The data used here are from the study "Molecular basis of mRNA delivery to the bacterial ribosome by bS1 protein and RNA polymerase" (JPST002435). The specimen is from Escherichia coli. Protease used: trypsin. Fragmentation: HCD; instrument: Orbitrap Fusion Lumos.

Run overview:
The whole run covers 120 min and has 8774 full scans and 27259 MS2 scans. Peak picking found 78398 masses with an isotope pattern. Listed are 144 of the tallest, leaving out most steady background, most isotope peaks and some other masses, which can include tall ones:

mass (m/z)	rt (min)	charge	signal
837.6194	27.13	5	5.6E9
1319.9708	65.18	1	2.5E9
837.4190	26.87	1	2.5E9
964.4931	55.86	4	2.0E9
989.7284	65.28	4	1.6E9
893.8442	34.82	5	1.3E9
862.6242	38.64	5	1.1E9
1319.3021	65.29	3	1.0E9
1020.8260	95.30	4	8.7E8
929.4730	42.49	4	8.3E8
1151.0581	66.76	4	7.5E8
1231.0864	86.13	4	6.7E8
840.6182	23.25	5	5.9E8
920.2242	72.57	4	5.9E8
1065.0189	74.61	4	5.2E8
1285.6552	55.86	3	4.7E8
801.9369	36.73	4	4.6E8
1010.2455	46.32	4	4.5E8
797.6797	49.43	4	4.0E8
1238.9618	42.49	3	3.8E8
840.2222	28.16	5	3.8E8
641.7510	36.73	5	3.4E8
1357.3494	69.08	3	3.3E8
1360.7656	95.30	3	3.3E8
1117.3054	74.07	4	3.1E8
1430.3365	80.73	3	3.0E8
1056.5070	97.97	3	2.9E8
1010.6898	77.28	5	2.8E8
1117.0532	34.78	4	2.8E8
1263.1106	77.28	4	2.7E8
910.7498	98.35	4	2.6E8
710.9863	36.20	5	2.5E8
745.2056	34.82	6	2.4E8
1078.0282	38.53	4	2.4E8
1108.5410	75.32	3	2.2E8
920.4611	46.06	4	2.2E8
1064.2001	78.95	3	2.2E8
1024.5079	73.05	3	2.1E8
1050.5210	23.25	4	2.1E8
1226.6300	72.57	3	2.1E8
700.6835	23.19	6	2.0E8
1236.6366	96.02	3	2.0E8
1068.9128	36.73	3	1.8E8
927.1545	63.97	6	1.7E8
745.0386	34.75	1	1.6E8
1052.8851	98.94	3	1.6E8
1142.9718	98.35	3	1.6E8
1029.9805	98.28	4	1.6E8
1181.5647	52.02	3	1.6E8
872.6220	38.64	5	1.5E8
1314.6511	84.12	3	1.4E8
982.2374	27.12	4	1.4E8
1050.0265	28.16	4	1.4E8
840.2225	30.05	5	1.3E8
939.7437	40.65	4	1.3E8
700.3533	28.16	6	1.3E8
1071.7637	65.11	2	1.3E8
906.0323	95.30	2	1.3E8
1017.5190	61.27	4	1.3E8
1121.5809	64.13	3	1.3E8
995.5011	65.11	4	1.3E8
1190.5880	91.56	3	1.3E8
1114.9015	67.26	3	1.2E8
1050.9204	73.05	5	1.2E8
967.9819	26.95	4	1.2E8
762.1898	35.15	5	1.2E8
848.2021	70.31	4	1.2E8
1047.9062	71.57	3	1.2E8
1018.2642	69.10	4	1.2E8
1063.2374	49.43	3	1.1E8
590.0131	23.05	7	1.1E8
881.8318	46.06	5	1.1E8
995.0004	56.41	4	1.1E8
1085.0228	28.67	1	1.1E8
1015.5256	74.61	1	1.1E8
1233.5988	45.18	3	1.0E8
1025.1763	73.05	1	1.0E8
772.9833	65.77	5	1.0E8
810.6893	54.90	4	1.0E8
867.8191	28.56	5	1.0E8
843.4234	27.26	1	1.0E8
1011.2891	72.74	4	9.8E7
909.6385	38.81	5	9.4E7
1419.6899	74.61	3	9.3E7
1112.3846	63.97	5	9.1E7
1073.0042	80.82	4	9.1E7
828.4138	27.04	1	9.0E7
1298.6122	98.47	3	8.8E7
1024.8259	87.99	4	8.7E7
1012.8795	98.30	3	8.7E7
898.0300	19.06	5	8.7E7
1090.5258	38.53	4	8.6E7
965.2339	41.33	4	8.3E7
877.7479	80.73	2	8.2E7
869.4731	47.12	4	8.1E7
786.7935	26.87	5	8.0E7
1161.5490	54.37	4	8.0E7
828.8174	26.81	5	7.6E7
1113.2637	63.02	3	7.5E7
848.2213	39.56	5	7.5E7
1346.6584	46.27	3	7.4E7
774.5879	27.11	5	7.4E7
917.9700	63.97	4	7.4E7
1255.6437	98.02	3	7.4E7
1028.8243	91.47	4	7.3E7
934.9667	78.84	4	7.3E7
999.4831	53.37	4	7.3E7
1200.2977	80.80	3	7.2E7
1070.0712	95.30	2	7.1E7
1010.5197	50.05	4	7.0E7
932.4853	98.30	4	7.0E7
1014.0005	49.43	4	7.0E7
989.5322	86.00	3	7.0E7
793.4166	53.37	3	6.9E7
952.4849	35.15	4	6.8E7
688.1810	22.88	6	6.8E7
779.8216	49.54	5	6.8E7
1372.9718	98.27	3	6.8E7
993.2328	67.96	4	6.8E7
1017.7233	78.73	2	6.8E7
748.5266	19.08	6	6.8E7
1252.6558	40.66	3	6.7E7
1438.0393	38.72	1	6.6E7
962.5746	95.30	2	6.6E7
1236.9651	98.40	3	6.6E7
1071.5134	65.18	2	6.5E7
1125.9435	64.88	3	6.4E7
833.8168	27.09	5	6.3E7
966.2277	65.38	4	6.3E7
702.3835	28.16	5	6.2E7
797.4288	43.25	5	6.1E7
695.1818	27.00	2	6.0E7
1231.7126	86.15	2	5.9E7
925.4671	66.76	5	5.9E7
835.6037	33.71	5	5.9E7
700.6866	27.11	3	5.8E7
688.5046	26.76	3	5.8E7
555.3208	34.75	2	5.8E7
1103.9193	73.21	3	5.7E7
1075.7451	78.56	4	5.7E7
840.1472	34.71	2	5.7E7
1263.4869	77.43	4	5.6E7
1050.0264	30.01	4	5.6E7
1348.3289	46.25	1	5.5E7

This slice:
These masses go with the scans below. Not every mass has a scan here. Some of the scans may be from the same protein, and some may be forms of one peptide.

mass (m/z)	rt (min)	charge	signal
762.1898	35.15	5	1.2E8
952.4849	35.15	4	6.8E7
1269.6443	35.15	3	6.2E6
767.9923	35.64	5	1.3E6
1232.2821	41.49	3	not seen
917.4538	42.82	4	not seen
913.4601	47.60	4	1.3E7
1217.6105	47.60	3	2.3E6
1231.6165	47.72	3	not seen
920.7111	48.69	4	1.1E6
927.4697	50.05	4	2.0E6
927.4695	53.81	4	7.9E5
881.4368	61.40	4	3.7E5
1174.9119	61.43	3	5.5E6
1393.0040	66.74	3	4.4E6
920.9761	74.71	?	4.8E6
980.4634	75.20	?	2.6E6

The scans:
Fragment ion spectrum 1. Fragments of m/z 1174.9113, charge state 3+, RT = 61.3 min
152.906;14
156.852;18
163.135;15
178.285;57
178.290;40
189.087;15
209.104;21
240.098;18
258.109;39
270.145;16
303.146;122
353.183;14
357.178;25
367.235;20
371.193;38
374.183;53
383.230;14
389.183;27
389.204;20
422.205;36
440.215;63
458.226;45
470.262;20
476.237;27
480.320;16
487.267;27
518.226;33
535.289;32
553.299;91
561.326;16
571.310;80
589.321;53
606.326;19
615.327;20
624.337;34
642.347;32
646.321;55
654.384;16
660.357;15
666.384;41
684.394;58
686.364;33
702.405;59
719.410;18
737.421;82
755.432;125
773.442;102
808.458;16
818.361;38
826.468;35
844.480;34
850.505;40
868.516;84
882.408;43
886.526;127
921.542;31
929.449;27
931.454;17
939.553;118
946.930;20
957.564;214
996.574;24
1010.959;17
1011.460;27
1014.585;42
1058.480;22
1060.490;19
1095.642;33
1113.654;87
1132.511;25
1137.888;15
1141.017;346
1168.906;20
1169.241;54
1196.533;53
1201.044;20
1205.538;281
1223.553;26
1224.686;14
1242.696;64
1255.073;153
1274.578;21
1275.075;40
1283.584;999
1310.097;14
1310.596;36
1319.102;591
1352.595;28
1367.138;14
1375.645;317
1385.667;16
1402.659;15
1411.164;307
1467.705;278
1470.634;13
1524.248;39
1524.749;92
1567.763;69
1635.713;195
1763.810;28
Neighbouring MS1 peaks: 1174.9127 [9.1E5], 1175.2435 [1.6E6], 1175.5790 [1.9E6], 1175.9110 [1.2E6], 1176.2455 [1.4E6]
Proposed sequence: TSSLSILAIAGVEPYQEKPGEEYMNEAQLAHF
Estimated probability: 0.99
From: RNA polymerase-binding transcription factor DksA (dksA, P0ABS3)
Peak labels: 189.09: b2; 209.10: internal-AH; 258.11: b3-H2O; 303.15: y2; 357.18: internal-AGVE; 371.19: b4-H2O; 374.18: y3; 389.18: internal-PYQ; 389.20: b4; 458.23: b5-H2O; 476.24: b5; 487.27: y4; 518.23: internal-EPYQ; 561.33: a6; 571.31: b6-H2O; 589.32: b6; 615.33: y5; 646.32: internal-PYQEK; 684.39: b7-H2O; 686.36: y6; 702.41: b7; 755.43: b8-H2O; 773.44: b8; 818.36: y14++; 868.52: b9-H2O; 882.41: y15++; 886.53: b9; 929.45: y8; 939.55: b10-H2O; 946.93: y16++; 957.56: b10; 996.57: b11-H2O; 1010.96: y17++; 1011.46: y17++ 13C; 1014.59: b11; 1060.49: y9; 1095.64: b12-H2O; 1113.65: b12; 1132.51: y19-NH3++; 1141.02: y19++; 1168.91: prec-H2O+++; 1169.24: prec-NH3+++; 1196.53: y20-H2O++; 1205.54: y20++; 1223.55: y10; 1224.69: b13-H2O; 1242.70: b13; 1255.07: y21++; 1274.58: y22-H2O++; 1275.08: y22-NH3++; 1283.58: y22++; 1310.10: y23-H2O++; 1310.60: y23-NH3++; 1319.10: y23++; 1352.60: y11; 1367.14: y24-NH3++; 1375.65: y24++; 1402.66: y25-NH3++; 1411.16: y25++; 1467.71: y26++; 1524.25: y27++; 1524.75: y27++ 13C; 1567.76: y28++; 1635.71: y14; 1763.81: y15

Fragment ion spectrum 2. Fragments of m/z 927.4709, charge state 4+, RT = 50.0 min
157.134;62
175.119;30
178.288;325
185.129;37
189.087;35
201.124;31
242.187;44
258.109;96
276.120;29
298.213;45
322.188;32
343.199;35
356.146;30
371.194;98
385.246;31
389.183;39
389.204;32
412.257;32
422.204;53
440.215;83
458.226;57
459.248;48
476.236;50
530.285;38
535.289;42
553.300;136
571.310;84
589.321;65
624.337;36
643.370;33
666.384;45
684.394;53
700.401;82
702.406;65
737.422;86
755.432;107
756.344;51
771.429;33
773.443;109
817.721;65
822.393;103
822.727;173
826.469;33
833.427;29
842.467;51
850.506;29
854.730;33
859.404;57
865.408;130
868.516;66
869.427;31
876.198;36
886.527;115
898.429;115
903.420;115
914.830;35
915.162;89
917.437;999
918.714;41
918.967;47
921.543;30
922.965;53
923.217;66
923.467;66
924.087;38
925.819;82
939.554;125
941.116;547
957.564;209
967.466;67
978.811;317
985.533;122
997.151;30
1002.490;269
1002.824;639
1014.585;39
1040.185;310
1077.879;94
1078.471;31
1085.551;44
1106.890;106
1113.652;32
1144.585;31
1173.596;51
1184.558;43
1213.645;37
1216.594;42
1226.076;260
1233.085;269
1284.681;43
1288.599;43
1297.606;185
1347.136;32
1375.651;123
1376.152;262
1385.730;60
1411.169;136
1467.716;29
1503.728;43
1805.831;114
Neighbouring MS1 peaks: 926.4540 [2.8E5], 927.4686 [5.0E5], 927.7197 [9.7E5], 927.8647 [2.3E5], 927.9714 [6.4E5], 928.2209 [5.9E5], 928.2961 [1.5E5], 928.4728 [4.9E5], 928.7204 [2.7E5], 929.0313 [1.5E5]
Proposed sequence: TSSLSILAIAGVEPYQE[Methyl]KPGEE[Methyl]YMNEAQLAHFR
Estimated probability: 0.40
Also possible: TSSLSILAIAGVEPYQE[Methyl]KPGE[Methyl]EYMNEAQLAHFR [0.40]; anything else [0.20]
From: RNA polymerase-binding transcription factor DksA (dksA, P0ABS3), if the peptide is right
Peak labels for the leading candidate: 157.13: internal-LA-CO; 175.12: y1; 185.13: internal-LA; 189.09: b2; 201.12: internal-SL; 258.11: b3-H2O; 276.12: b3; 298.21: internal-ILA; 322.19: y2; 371.19: b4-H2O; 385.25: internal-SILA; 389.18: internal-PYQ; 389.20: b4; 458.23: b5-H2O; 459.25: y3; 476.24: b5; 530.29: y4; 571.31: b6-H2O; 589.32: b6; 643.37: y5; 684.39: b7-H2O; 702.41: b7; 755.43: b8-H2O; 771.43: y6; 773.44: b8; 822.39: y20+++; 822.73: y20+++ 13C; 842.47: y7; 865.41: y21+++; 868.52: b9-H2O; 886.53: b9; 898.43: y22+++; 903.42: y15++; 917.44: y23+++; 922.97: prec-H2O++++; 923.22: prec-NH3++++; 923.47: prec-NH3++++ 13C; 939.55: b10-H2O; 941.12: y24+++; 957.56: b10; 967.47: y16++; 978.81: y25+++; 1002.49: y26+++; 1002.82: y26+++ 13C; 1014.59: b11; 1040.19: y27+++; 1077.88: y28+++; 1085.55: y9; 1106.89: y29+++; 1113.65: b12; 1144.59: y30+++; 1173.60: y31+++; 1184.56: y19++; 1216.59: y10; 1233.09: y20++; 1288.60: y21-H2O++; 1297.61: y21++; 1347.14: y22++; 1375.65: y23++; 1376.15: y23++ 13C; 1411.17: y24++; 1467.72: y25++; 1805.83: y15

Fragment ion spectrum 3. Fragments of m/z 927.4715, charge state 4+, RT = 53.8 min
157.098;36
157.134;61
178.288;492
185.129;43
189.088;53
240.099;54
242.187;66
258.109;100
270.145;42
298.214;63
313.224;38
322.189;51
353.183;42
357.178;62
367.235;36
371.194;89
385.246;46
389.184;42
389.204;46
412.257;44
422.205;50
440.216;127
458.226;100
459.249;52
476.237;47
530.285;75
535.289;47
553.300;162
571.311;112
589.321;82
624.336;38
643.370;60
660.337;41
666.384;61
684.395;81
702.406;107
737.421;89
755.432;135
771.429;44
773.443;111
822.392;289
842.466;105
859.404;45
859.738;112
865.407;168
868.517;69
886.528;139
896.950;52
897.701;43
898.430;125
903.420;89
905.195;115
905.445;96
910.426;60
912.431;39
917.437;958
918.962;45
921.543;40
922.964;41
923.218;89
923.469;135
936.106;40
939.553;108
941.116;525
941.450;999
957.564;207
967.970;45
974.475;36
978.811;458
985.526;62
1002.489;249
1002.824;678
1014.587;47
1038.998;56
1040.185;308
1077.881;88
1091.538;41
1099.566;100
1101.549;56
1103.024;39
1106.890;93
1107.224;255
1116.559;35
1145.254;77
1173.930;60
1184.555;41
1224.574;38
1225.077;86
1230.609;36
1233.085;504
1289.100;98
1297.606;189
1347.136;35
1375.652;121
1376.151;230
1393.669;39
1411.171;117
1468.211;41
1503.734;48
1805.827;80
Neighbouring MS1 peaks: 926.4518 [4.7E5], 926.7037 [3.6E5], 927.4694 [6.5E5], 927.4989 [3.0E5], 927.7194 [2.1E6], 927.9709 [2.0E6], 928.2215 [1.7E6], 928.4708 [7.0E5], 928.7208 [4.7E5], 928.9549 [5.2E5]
Proposed sequence: TSSLSILAIAGVEPYQEK[Methyl]PGEEYMNE[Methyl]AQLAHFR
Estimated probability: 0.35
Also possible: TSSLSILAIAGVEPYQE[Methyl]KPGEEYMNE[Methyl]AQLAHFR [0.20]; TSSLSILAIAGVEPYQEKPGEE[Methyl]YMNE[Methyl]AQLAHFR [0.15]; TSSLSILAIAGVEPYQEKPGE[Methyl]EYMNE[Methyl]AQLAHFR [0.15]
From: RNA polymerase-binding transcription factor DksA (dksA, P0ABS3)
Peak labels for the leading candidate: 157.10: internal-GV; 157.13: internal-LA-CO; 185.13: internal-LA; 189.09: b2; 258.11: b3-H2O; 298.21: internal-ILA; 322.19: y2; 357.18: internal-AGVE; 371.19: b4-H2O; 385.25: internal-SILA; 389.18: internal-PYQ; 389.20: b4; 458.23: b5-H2O; 459.25: y3; 476.24: b5; 530.29: y4; 571.31: b6-H2O; 589.32: b6; 643.37: y5; 660.34: internal-PYQEK[Methyl]; 684.40: b7-H2O; 702.41: b7; 755.43: b8-H2O; 771.43: y6; 773.44: b8; 822.39: y20+++; 842.47: y7; 865.41: y21+++; 868.52: b9-H2O; 886.53: b9; 898.43: y22+++; 903.42: y15++; 917.44: y23+++; 922.96: prec-H2O++++; 923.22: prec-NH3++++; 923.47: prec-NH3++++ 13C; 939.55: b10-H2O; 941.12: y24+++; 941.45: y24+++ 13C; 957.56: b10; 974.48: y16++; 978.81: y25+++; 985.53: y8; 1002.49: y26+++; 1002.82: y26+++ 13C; 1014.59: b11; 1039.00: y17++; 1040.19: y27+++; 1077.88: y28+++; 1099.57: y9; 1103.02: y18++; 1106.89: y29+++; 1107.22: y29+++ 13C; 1184.56: y19++; 1224.57: y20-NH3++; 1225.08: y20-NH3++ 13C; 1230.61: y10; 1233.09: y20++; 1289.10: y21-NH3++; 1297.61: y21++; 1347.14: y22++; 1375.65: y23++; 1376.15: y23++ 13C; 1393.67: y11; 1411.17: y24++; 1805.83: y15

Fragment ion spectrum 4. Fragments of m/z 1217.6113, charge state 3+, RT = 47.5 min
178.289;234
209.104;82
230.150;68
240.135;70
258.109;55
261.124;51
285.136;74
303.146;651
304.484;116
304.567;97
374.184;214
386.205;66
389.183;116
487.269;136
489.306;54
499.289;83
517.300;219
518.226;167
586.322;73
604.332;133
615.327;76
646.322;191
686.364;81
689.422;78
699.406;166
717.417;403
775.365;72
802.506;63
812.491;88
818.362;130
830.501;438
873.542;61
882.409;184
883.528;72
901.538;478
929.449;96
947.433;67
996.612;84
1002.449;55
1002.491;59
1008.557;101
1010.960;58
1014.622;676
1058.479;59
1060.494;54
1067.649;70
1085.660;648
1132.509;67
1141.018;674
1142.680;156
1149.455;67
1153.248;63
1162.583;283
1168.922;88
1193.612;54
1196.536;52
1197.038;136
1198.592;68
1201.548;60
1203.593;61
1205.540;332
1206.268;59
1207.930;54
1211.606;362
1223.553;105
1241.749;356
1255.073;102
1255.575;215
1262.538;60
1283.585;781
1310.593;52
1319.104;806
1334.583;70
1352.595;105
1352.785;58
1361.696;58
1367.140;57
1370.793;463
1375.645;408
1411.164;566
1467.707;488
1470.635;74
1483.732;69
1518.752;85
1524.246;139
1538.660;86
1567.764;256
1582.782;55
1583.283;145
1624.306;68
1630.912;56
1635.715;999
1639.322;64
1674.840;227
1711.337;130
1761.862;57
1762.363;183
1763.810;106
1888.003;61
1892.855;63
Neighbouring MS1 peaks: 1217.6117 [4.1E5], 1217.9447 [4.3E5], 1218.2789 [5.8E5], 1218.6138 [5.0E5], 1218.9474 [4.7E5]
Compared with scan 1, this peptide measures about 128.10 Da heavier. Shared peaks include scan 1's y21++, y22++, y23++, y24++, y25++, y26++, y27++ and y28++. Moved by the same mass: scan 1's b4 to 517.30 (b5 here), b5 to 604.33 (b6 here), b6 to 717.42 (b7 here), b7 to 830.50 (b8 here), b8 to 901.54 (b9 here).
Proposed sequence: KTSSLSILAIAGVEPYQEKPGEEYMNEAQLAHF
Estimated probability: 0.99
From: RNA polymerase-binding transcription factor DksA (dksA, P0ABS3)
Peak labels: 209.10: internal-AH; 230.15: b2; 258.11: internal-QE; 261.12: internal-PY; 285.14: y2-H2O; 303.15: y2; 374.18: y3; 386.21: b4-H2O; 389.18: internal-PYQ; 487.27: y4; 489.31: a5; 499.29: b5-H2O; 517.30: b5; 518.23: internal-EPYQ; 586.32: b6-H2O; 604.33: b6; 615.33: y5; 646.32: internal-PYQEK; 686.36: y6; 689.42: a7; 699.41: b7-H2O; 717.42: b7; 802.51: a8; 812.49: b8-H2O; 818.36: y14++; 830.50: b8; 873.54: a9; 882.41: y15++; 883.53: b9-H2O; 901.54: b9; 929.45: y8; 996.61: b10-H2O; 1002.45: y17-NH3++; 1008.56: b19++; 1010.96: y17++; 1014.62: b10; 1060.49: y9; 1067.65: b11-H2O; 1085.66: b11; 1132.51: y19-NH3++; 1141.02: y19++; 1142.68: b12; 1196.54: y20-H2O++; 1197.04: y20-H2O++ 13C; 1205.54: y20++; 1211.61: prec-H2O+++; 1223.55: y10; 1241.75: b13; 1255.07: y21++; 1255.58: y21++ 13C; 1283.59: y22++; 1310.59: y23-NH3++; 1319.10: y23++; 1334.58: y11-H2O; 1352.60: y11; 1352.79: b14-H2O; 1361.70: b25++; 1367.14: y24-NH3++; 1370.79: b14; 1375.65: y24++; 1411.16: y25++; 1467.71: y26++; 1518.75: b28++; 1524.25: y27++; 1538.66: y13; 1567.76: y28++; 1582.78: b29++; 1583.28: b29++ 13C; 1624.31: y29++; 1630.91: b16; 1635.72: y14; 1639.32: b30++; 1674.84: b31++; 1711.34: y31++; 1761.86: y32++; 1762.36: y32++ 13C; 1763.81: y15; 1888.00: b18; 1892.86: y16

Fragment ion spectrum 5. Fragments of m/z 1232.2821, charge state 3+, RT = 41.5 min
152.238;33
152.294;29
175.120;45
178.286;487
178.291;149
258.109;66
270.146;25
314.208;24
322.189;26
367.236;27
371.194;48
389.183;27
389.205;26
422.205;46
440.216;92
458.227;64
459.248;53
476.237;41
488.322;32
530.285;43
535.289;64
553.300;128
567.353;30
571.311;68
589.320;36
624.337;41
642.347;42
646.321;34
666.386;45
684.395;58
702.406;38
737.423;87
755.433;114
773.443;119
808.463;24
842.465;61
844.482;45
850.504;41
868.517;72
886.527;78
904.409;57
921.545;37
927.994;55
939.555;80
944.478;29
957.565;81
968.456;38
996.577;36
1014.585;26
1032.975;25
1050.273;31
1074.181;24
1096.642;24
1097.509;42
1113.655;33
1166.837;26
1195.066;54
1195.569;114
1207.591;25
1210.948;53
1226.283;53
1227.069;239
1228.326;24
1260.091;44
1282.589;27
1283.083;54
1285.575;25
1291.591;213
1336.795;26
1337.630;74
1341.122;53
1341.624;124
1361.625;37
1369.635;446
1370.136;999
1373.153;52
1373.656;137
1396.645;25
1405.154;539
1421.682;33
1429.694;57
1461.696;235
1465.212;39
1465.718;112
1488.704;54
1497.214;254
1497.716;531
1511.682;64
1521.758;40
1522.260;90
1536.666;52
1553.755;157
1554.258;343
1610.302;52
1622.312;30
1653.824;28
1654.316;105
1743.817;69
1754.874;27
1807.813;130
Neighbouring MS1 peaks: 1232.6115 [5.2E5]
Against scan 1, this peptide measures about 172.11 Da heavier. Recurring here: scan 1's b5, b6, b7, b8, b9, b10, b11 and b12. Moved by the same mass, divided by the ion's charge: that scan's y14 to 1807.81 (y15 here), y14++ to 904.41 (y15++ here), y15++ to 968.46 (y16++ here), y16++ to 1032.98 (y17++ here), y19++ to 1227.07 (y20++ here).
Proposed sequence: TSSLSILAIAGVEPYQEKPGEEYM[Oxidation]NEAQLAHFR
Estimated probability: 0.99
From: RNA polymerase-binding transcription factor DksA (dksA, P0ABS3)
Peak labels: 175.12: y1; 258.11: b3-H2O; 314.21: internal-LSI; 322.19: y2; 371.19: b4-H2O; 389.18: internal-PYQ; 389.21: b4; 458.23: b5-H2O; 459.25: y3; 476.24: b5; 530.29: y4; 571.31: b6-H2O; 589.32: b6; 646.32: internal-PYQEK; 684.40: b7-H2O; 702.41: b7; 755.43: b8-H2O; 773.44: b8; 842.47: y7; 868.52: b9-H2O; 886.53: b9; 904.41: y15++; 939.56: b10-H2O; 957.57: b10; 968.46: y16++; 996.58: b11-H2O; 1014.59: b11; 1032.98: y17++; 1113.66: b12; 1195.07: y20-CH4SO++; 1195.57: y20-CH4SO++ 13C; 1210.95: prec-CH4SO+++; 1226.28: prec-H2O+++; 1227.07: y20++; 1282.59: y21-H2O++; 1283.08: y21-NH3++; 1291.59: y21++; 1337.63: y23-CH4SO++; 1341.12: y22++; 1341.62: y22++ 13C; 1369.64: y23++; 1370.14: y23++ 13C; 1373.15: y24-CH4SO++; 1373.66: y24-CH4SO++ 13C; 1396.65: y24-NH3++; 1405.15: y24++; 1429.69: y25-CH4SO++; 1461.70: y25++; 1465.21: y26-CH4SO++; 1465.72: y26-CH4SO++ 13C; 1488.70: y26-NH3++; 1497.21: y26++; 1497.72: y26++ 13C; 1521.76: y27-CH4SO++; 1522.26: y27-CH4SO++ 13C; 1553.76: y27++; 1554.26: y27++ 13C; 1610.30: y28++; 1653.82: y29++; 1654.32: y29++ 13C; 1743.82: y15-CH4SO; 1807.81: y15

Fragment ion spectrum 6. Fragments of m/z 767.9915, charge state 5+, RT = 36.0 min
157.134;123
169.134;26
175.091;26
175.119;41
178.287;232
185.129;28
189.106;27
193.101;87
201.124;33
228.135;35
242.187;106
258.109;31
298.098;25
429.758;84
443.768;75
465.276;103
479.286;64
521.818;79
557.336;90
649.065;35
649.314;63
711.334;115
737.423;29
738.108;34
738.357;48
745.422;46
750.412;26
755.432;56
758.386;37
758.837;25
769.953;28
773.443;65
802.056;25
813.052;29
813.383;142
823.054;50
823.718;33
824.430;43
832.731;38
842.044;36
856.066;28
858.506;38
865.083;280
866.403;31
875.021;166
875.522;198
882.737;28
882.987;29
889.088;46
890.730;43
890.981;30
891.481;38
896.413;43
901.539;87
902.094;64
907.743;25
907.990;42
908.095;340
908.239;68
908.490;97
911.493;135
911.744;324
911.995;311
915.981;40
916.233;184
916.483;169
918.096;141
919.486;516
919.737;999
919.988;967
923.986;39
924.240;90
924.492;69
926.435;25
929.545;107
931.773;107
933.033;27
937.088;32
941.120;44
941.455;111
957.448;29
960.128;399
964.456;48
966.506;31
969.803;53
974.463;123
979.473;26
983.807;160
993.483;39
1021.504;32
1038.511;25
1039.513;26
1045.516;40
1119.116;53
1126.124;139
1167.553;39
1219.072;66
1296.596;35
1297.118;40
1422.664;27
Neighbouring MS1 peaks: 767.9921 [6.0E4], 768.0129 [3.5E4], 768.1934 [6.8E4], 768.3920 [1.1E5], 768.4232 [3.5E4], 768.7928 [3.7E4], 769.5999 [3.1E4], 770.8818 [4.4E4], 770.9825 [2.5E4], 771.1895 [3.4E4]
Proposed sequence: TSSLSILAIAGVEPYQEKPGEEYMNEAQLAHFRR via the M+1 peak
Estimated probability: 0.90
From: RNA polymerase-binding transcription factor DksA (dksA, P0ABS3)
Peak labels: 175.12: y1; 258.11: b3-H2O; 755.43: b8-H2O; 773.44: b8; 832.73: y20+++; 865.08: y21+++; 908.10: y22+++; 941.12: y23+++; 941.46: y23+++ 13C; 960.13: y24+++; 974.46: y16++; 983.81: y25+++; 1021.50: y26+++; 1038.51: y17++; 1297.12: y21++

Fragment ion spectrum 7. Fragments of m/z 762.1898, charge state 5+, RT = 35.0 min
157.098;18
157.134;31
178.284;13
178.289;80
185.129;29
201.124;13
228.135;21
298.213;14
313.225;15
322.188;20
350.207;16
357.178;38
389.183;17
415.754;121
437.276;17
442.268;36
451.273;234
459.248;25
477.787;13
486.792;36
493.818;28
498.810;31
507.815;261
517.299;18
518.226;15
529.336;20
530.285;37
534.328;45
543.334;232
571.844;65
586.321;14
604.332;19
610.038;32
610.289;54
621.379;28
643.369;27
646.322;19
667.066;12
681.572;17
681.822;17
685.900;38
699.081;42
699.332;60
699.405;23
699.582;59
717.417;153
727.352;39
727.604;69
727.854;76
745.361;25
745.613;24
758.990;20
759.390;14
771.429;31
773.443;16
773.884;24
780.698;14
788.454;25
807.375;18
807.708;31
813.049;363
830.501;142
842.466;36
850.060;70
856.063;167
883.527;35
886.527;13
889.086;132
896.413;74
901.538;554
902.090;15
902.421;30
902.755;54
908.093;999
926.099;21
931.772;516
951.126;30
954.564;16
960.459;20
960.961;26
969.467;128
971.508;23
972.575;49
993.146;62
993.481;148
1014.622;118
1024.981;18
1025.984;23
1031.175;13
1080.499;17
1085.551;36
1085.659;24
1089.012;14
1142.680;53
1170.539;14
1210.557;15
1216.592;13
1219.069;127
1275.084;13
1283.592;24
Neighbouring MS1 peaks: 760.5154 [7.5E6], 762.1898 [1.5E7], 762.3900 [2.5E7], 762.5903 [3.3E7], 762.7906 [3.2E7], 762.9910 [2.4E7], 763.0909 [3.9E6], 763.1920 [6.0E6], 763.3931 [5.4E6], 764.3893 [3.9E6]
Against scan 4, this peptide measures about 156.10 Da heavier. The peaks in common include scan 4's b5, b6, b7, b8, b9, b10, b11 and b12. Shifted by that mass: scan 4's y2 to 459.25 (y3 here), y3 to 530.29 (y4 here), y4 to 643.37 (y5 here), y5 to 771.43 (y6 here), y6 to 842.47 (y7 here).
Proposed sequence: KTSSLSILAIAGVEPYQEKPGEEYMNEAQLAHFR
Estimated probability: 0.99
From: RNA polymerase-binding transcription factor DksA (dksA, P0ABS3)
Peak labels: 157.10: internal-GV; 157.13: internal-LA-CO; 185.13: internal-LA; 201.12: internal-SL; 228.14: internal-AGV; 298.21: internal-ILA; 322.19: y2; 350.21: b7-H2O++; 357.18: internal-AGVE; 389.18: internal-PYQ; 415.75: b8++; 442.27: b9-H2O++; 451.27: b9++; 459.25: y3; 498.81: b10-H2O++; 507.82: b10++; 517.30: b5; 518.23: internal-EPYQ; 530.29: y4; 534.33: b11-H2O++; 543.33: b11++; 571.84: b12++; 586.32: b6-H2O; 604.33: b6; 621.38: b13++; 643.37: y5; 646.32: internal-PYQEK; 681.82: y11-NH3++; 685.90: b14++; 699.41: b7-H2O; 717.42: b7; 771.43: y6; 780.70: y19+++; 813.05: y20+++; 830.50: b8; 842.47: y7; 856.06: y21+++; 883.53: b9-H2O; 889.09: y22+++; 896.41: y15++; 901.54: b9; 908.09: y23+++; 931.77: y24+++; 960.46: y16++; 960.96: y16++ 13C; 969.47: y25+++; 971.51: y8; 993.15: y26+++; 993.48: y26+++ 13C; 1014.62: b10; 1024.98: y17++; 1080.50: y18-NH3++; 1085.55: y9; 1085.66: b11; 1089.01: y18++; 1142.68: b12; 1170.54: y19++; 1210.56: y20-NH3++; 1216.59: y10; 1219.07: y20++; 1275.08: y21-NH3++; 1283.59: y21++

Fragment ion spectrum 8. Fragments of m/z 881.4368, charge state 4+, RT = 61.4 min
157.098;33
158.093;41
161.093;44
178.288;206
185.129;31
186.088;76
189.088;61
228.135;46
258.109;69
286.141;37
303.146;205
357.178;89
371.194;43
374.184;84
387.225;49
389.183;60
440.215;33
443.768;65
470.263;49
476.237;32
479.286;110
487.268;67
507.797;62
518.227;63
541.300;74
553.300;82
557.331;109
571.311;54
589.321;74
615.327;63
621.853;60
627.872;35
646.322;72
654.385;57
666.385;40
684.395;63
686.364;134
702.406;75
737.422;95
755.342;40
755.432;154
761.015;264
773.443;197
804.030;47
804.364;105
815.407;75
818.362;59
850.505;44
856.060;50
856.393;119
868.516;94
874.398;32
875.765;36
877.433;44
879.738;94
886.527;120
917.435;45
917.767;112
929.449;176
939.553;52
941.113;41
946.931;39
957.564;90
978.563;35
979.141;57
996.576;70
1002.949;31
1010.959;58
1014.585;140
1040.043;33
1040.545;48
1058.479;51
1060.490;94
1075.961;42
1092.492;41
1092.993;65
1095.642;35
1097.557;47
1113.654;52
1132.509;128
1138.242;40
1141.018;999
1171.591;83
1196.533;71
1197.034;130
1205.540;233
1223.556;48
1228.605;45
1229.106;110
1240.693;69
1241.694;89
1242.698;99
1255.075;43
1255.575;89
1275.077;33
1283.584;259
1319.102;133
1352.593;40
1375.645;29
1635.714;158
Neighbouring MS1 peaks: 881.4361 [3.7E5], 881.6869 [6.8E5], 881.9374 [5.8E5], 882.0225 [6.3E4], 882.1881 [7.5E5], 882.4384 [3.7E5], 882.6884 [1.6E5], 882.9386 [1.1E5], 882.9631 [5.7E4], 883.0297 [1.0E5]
Same neutral mass as scan 1, in a different charge state and at about the same time. Recurring here: scan 1's y16++, y17++, y19++, y20++, y21++, y22++, y23++ and y24++.
Proposed sequence: TSSLSILAIAGVEPYQEKPGEEYMNEAQLAHF
Estimated probability: 0.99
From: RNA polymerase-binding transcription factor DksA (dksA, P0ABS3)
Peak labels: 157.10: internal-GV; 161.09: a2; 185.13: internal-LA; 189.09: b2; 228.14: internal-AGV; 258.11: b3-H2O; 286.14: internal-GVE; 303.15: y2; 357.18: internal-AGVE; 371.19: b4-H2O; 374.18: y3; 389.18: internal-PYQ; 476.24: b5; 487.27: y4; 518.23: internal-EPYQ; 571.31: b6-H2O; 589.32: b6; 615.33: y5; 646.32: internal-PYQEK; 684.40: b7-H2O; 686.36: y6; 702.41: b7; 755.43: b8-H2O; 761.02: y19+++; 773.44: b8; 804.03: y20+++; 804.36: y20+++ 13C; 815.41: y7; 818.36: y14++; 856.06: y22+++; 856.39: y22+++ 13C; 868.52: b9-H2O; 879.74: y23+++; 886.53: b9; 917.44: y24+++; 917.77: y24+++ 13C; 929.45: y8; 939.55: b10-H2O; 941.11: y25+++; 946.93: y16++; 957.56: b10; 996.58: b11-H2O; 1010.96: y17++; 1014.59: b11; 1060.49: y9; 1092.49: y18++; 1092.99: y18++ 13C; 1095.64: b12-H2O; 1113.65: b12; 1132.51: y19-NH3++; 1141.02: y19++; 1196.53: y20-H2O++; 1197.03: y20-NH3++; 1205.54: y20++; 1223.56: y10; 1242.70: b13; 1255.08: y21++; 1255.58: y21++ 13C; 1275.08: y22-NH3++; 1283.58: y22++; 1319.10: y23++; 1352.59: y11; 1375.65: y24++; 1635.71: y14

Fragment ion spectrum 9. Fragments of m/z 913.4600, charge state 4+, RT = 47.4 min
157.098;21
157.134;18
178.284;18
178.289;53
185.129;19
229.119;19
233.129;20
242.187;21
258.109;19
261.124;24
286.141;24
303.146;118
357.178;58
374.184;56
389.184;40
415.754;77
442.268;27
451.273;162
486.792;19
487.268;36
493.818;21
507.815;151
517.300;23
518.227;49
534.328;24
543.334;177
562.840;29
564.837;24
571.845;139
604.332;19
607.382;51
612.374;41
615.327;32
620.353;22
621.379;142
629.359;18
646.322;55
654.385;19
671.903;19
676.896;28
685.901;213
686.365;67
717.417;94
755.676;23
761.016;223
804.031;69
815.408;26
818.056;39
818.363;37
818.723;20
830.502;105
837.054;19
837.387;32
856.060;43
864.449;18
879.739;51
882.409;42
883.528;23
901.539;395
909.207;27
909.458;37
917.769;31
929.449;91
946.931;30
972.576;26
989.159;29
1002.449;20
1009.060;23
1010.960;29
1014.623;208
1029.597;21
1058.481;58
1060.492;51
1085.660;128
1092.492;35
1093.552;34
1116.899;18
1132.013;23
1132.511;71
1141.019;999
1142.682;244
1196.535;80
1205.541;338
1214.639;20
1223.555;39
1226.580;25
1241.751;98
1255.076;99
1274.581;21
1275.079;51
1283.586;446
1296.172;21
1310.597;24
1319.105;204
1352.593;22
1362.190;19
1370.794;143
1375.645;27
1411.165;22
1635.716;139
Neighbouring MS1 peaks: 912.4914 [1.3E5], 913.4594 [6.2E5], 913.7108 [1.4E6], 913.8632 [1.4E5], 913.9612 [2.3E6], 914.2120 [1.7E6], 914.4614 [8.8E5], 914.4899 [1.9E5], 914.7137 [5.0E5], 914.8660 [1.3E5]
Same neutral mass as scan 4, at another charge and at about the same time. The peaks in common include that scan's y17++, y19++, y20++, y21++, y22++, y23++, y24++ and y25++.
Proposed sequence: KTSSLSILAIAGVEPYQEKPGEEYMNEAQLAHF
Estimated probability: 0.99
From: RNA polymerase-binding transcription factor DksA (dksA, P0ABS3)
Peak labels: 157.10: internal-GV; 157.13: internal-LA-CO; 185.13: internal-LA; 229.12: internal-VE; 233.13: internal-PY-CO; 258.11: internal-QE; 261.12: internal-PY; 286.14: internal-GVE; 303.15: y2; 357.18: internal-AGVE; 374.18: y3; 389.18: internal-PYQ; 415.75: b8++; 442.27: b9-H2O++; 451.27: b9++; 487.27: y4; 507.82: b10++; 517.30: b5; 518.23: internal-EPYQ; 534.33: b11-H2O++; 543.33: b11++; 562.84: b12-H2O++; 571.85: b12++; 604.33: b6; 612.37: b13-H2O++; 615.33: y5; 621.38: b13++; 646.32: internal-PYQEK; 676.90: b14-H2O++; 685.90: b14++; 686.37: y6; 717.42: b7; 761.02: y19+++; 804.03: y20+++; 815.41: y7; 818.36: y14++; 830.50: b8; 837.05: y21+++; 837.39: y21+++ 13C; 856.06: y22+++; 864.45: b24+++; 879.74: y23+++; 882.41: y15++; 883.53: b9-H2O; 901.54: b9; 909.21: prec-NH3++++; 909.46: prec-NH3++++ 13C; 929.45: y8; 946.93: y16++; 989.16: b27+++; 1002.45: y17-NH3++; 1010.96: y17++; 1014.62: b10; 1060.49: y9; 1085.66: b11; 1092.49: y18++; 1116.90: b31+++; 1132.01: y19-H2O++; 1132.51: y19-NH3++; 1141.02: y19++; 1142.68: b12; 1196.54: y20-H2O++; 1205.54: y20++; 1214.64: b23++; 1223.56: y10; 1241.75: b13; 1255.08: y21++; 1274.58: y22-H2O++; 1275.08: y22-NH3++; 1283.59: y22++; 1296.17: b24++; 1310.60: y23-NH3++; 1319.11: y23++; 1352.59: y11; 1370.79: b14; 1375.65: y24++; 1411.17: y25++; 1635.72: y14

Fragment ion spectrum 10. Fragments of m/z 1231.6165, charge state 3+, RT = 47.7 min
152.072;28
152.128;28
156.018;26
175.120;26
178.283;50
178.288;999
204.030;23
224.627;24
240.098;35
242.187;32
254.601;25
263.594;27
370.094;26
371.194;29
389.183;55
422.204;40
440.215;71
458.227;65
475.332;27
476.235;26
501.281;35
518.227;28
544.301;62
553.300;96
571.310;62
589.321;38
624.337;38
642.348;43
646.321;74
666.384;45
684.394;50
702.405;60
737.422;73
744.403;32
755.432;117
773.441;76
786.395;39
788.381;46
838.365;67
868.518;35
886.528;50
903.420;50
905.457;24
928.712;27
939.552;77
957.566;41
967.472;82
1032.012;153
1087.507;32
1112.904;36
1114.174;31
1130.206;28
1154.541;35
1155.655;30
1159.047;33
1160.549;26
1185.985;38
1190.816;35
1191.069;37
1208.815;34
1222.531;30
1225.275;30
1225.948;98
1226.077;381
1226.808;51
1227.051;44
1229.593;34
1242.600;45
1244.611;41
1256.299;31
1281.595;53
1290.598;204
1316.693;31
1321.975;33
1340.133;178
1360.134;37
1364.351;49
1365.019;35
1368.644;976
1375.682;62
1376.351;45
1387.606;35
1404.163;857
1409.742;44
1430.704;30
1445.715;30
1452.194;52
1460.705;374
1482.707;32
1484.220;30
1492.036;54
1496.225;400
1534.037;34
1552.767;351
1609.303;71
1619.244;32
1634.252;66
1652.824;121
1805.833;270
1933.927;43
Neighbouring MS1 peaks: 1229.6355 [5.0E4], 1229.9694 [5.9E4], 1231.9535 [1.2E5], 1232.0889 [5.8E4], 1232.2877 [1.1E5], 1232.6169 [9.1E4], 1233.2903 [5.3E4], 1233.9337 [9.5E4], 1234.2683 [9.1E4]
Proposed sequence: TSSLSILAIAGVEPYQEKPGEEYMNE[Methyl]AQLAHFR
Estimated probability: 0.15
Also possible: TSSLSILAIAGVEPYQEKPGEE[Methyl]YMNEAQLAHFR [0.10]; TSSLSILAIAGVEPYQEKPGE[Methyl]EYMNEAQLAHFR [0.10]; anything else [0.65]
From: RNA polymerase-binding transcription factor DksA (dksA, P0ABS3), if the peptide is right
Peak labels for the leading candidate: 175.12: y1; 371.19: b4-H2O; 389.18: internal-PYQ; 458.23: b5-H2O; 476.24: b5; 518.23: internal-EPYQ; 571.31: b6-H2O; 589.32: b6; 646.32: internal-PYQEK; 684.39: b7-H2O; 702.41: b7; 755.43: b8-H2O; 773.44: b8; 868.52: b9-H2O; 886.53: b9; 903.42: y15++; 939.55: b10-H2O; 957.57: b10; 967.47: y16++; 1087.51: y18-NH3++; 1225.95: prec-NH3+++; 1226.08: y20++; 1281.60: y21-H2O++; 1290.60: y21++; 1340.13: y22++; 1360.13: y23-NH3++; 1368.64: y23++; 1404.16: y24++; 1452.19: y25-NH3++; 1460.71: y25++; 1496.23: y26++; 1552.77: y27++; 1609.30: y28++; 1652.82: y29++; 1805.83: y15; 1933.93: y16

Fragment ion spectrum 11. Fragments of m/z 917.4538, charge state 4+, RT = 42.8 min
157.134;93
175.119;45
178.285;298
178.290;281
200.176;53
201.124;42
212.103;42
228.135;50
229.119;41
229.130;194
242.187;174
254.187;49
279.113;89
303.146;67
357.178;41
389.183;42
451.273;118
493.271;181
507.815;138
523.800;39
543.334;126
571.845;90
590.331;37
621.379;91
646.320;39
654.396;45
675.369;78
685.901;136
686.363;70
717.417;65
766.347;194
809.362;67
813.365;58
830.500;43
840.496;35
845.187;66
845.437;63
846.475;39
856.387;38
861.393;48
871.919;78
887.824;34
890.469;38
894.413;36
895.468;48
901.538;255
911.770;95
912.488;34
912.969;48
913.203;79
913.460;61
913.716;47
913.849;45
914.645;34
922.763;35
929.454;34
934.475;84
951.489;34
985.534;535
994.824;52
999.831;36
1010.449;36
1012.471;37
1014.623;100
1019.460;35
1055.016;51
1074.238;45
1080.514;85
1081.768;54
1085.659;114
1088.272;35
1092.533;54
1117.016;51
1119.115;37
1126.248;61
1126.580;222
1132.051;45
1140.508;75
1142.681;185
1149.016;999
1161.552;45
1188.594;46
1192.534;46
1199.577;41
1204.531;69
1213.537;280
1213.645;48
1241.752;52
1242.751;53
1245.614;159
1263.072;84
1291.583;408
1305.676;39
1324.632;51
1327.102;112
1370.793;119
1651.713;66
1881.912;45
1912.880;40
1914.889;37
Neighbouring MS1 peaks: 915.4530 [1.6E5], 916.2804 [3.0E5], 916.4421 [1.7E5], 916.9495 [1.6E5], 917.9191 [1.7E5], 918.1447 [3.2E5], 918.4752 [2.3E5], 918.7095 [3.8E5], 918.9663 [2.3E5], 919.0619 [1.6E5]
Against scan 4, the neutral mass is about 15.97 Da heavier. The peaks in common include scan 4's b10, b11, b12, b13, b14, y2, y6 and y8. Shifted by that mass, divided by the ion's charge: that scan's y14 to 1651.71, y19++ to 1149.02, y20++ to 1213.54, y21++ to 1263.07, y22++ to 1291.58.
Proposed sequence: KTSSLSILAIAGVEPYQEKPGEEYM[Oxidation]NEAQLAHF
Estimated probability: 0.80
Also possible: KTSSLSILAIAGVEPYQEKP[Oxidation]GEEYMNEAQLAHF [0.10]
From: RNA polymerase-binding transcription factor DksA (dksA, P0ABS3)
Peak labels for the leading candidate: 201.12: internal-SL; 228.14: internal-AGV; 229.12: internal-VE; 303.15: y2; 357.18: internal-AGVE; 389.18: internal-PYQ; 451.27: b9++; 507.82: b10++; 543.33: b11++; 571.85: b12++; 621.38: b13++; 646.32: internal-PYQEK; 685.90: b14++; 686.36: y6; 717.42: b7; 766.35: y19+++; 809.36: y20+++; 830.50: b8; 861.39: y22+++; 901.54: b9; 913.20: prec-NH3++++; 913.46: b25+++; 922.76: y24+++; 929.45: y8; 1010.45: y17-NH3++; 1014.62: b10; 1085.66: b11; 1117.02: y19-CH4SO++; 1140.51: y19-NH3++; 1142.68: b12; 1149.02: y19++; 1204.53: y20-H2O++; 1213.54: y20++; 1241.75: b13; 1242.75: b13 13C; 1263.07: y21++; 1291.58: y22++; 1327.10: y23++; 1370.79: b14; 1651.71: y14

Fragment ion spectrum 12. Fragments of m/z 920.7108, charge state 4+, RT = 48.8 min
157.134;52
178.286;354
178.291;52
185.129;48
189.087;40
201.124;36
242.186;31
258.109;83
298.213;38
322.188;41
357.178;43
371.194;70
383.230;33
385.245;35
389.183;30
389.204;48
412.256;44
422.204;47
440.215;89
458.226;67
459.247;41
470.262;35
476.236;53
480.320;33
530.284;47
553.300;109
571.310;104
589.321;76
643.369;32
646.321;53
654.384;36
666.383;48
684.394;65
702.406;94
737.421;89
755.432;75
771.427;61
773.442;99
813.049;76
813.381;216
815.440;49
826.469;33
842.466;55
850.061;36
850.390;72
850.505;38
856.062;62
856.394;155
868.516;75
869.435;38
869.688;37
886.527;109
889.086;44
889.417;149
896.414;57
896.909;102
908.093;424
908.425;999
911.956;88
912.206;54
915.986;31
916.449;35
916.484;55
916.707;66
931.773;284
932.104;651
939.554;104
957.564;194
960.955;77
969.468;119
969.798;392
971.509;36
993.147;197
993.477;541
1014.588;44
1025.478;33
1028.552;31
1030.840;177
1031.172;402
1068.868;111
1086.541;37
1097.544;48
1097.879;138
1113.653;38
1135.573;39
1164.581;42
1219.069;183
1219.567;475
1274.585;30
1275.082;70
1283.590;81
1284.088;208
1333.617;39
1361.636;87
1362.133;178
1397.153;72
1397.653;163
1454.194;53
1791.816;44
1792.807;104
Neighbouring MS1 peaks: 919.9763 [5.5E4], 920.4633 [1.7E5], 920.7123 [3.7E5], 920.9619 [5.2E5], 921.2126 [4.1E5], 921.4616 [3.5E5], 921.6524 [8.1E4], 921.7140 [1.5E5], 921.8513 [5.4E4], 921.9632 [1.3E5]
Compared with scan 5, the neutral mass is about 15.01 Da lighter. The peaks in common include scan 5's b9, b10, b11, b12, y2, y3, y4 and y7. Shifted by that mass, divided by the ion's charge: that scan's y15 to 1792.81, y15++ to 896.91, y16++ to 960.96, y17++ to 1025.48, y20++ to 1219.57.
Proposed sequence: TSSLSILAIAGVEPYQEKPGEEYMN[Deamidated]EAQLAHFR
Estimated probability: 0.95
From: RNA polymerase-binding transcription factor DksA (dksA, P0ABS3)
Peak labels: 157.13: internal-LA-CO; 185.13: internal-LA; 189.09: b2; 201.12: internal-SL; 258.11: b3-H2O; 298.21: internal-ILA; 322.19: y2; 357.18: internal-AGVE; 371.19: b4-H2O; 385.25: internal-SILA; 389.18: internal-PYQ; 389.20: b4; 458.23: b5-H2O; 459.25: y3; 476.24: b5; 530.28: y4; 571.31: b6-H2O; 589.32: b6; 643.37: y5; 646.32: internal-PYQEK; 684.39: b7-H2O; 702.41: b7; 755.43: b8-H2O; 771.43: y6; 773.44: b8; 813.38: y20+++; 842.47: y7; 856.39: y21+++; 868.52: b9-H2O; 886.53: b9; 889.42: y22+++; 896.91: y15++; 908.43: y23+++; 916.45: prec-NH3++++; 916.71: prec-NH3++++ 13C; 932.10: y24+++; 939.55: b10-H2O; 957.56: b10; 960.96: y16++; 969.80: y25+++; 971.51: y8; 993.48: y26+++; 1014.59: b11; 1025.48: y17++; 1031.17: y27+++; 1068.87: y28+++; 1086.54: y9; 1097.88: y29+++; 1113.65: b12; 1135.57: y30+++; 1164.58: y31+++; 1219.57: y20++; 1275.08: y21-H2O++; 1284.09: y21++; 1333.62: y22++; 1362.13: y23++; 1397.65: y24++; 1454.19: y25++; 1792.81: y15

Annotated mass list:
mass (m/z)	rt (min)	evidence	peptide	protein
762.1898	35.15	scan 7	KTSSLSILAIAGVEPYQEKPGEEYMNEAQLAHFR	dksA
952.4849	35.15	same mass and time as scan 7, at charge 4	KTSSLSILAIAGVEPYQEKPGEEYMNEAQLAHFR	dksA
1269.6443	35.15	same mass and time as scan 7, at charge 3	KTSSLSILAIAGVEPYQEKPGEEYMNEAQLAHFR	dksA
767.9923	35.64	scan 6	TSSLSILAIAGVEPYQEKPGEEYMNEAQLAHFRR via the M+1 peak	dksA
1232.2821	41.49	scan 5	TSSLSILAIAGVEPYQEKPGEEYM[Oxidation]NEAQLAHFR	dksA
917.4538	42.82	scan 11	KTSSLSILAIAGVEPYQEKPGEEYM[Oxidation]NEAQLAHF (site uncertain)	dksA
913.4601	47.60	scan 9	KTSSLSILAIAGVEPYQEKPGEEYMNEAQLAHF	dksA
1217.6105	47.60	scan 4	KTSSLSILAIAGVEPYQEKPGEEYMNEAQLAHF	dksA
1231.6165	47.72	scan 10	TSSLSILAIAGVEPYQEKPGEEYMNE[Methyl]AQLAHFR (only a guess)	dksA, if the peptide is right
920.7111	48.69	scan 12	TSSLSILAIAGVEPYQEKPGEEYMN[Deamidated]EAQLAHFR	dksA
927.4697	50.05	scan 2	TSSLSILAIAGVEPYQE[Methyl]KPGEE[Methyl]YMNEAQLAHFR (only a guess)	dksA, if the peptide is right
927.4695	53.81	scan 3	TSSLSILAIAGVEPYQEK[Methyl]PGEEYMNE[Methyl]AQLAHFR (site uncertain)	dksA
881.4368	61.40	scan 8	TSSLSILAIAGVEPYQEKPGEEYMNEAQLAHF	dksA
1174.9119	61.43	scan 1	TSSLSILAIAGVEPYQEKPGEEYMNEAQLAHF	dksA
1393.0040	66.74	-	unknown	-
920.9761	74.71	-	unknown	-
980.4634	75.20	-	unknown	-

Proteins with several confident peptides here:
- Scans 1, 3, 4, 5, 6, 7, 8, 9, 11 and 12: 5 peptides of RNA polymerase-binding transcription factor DksA (dksA, P0ABS3). These scans cover residues 8-42 of its 151 residues. Scans 2 and 10 may belong here too.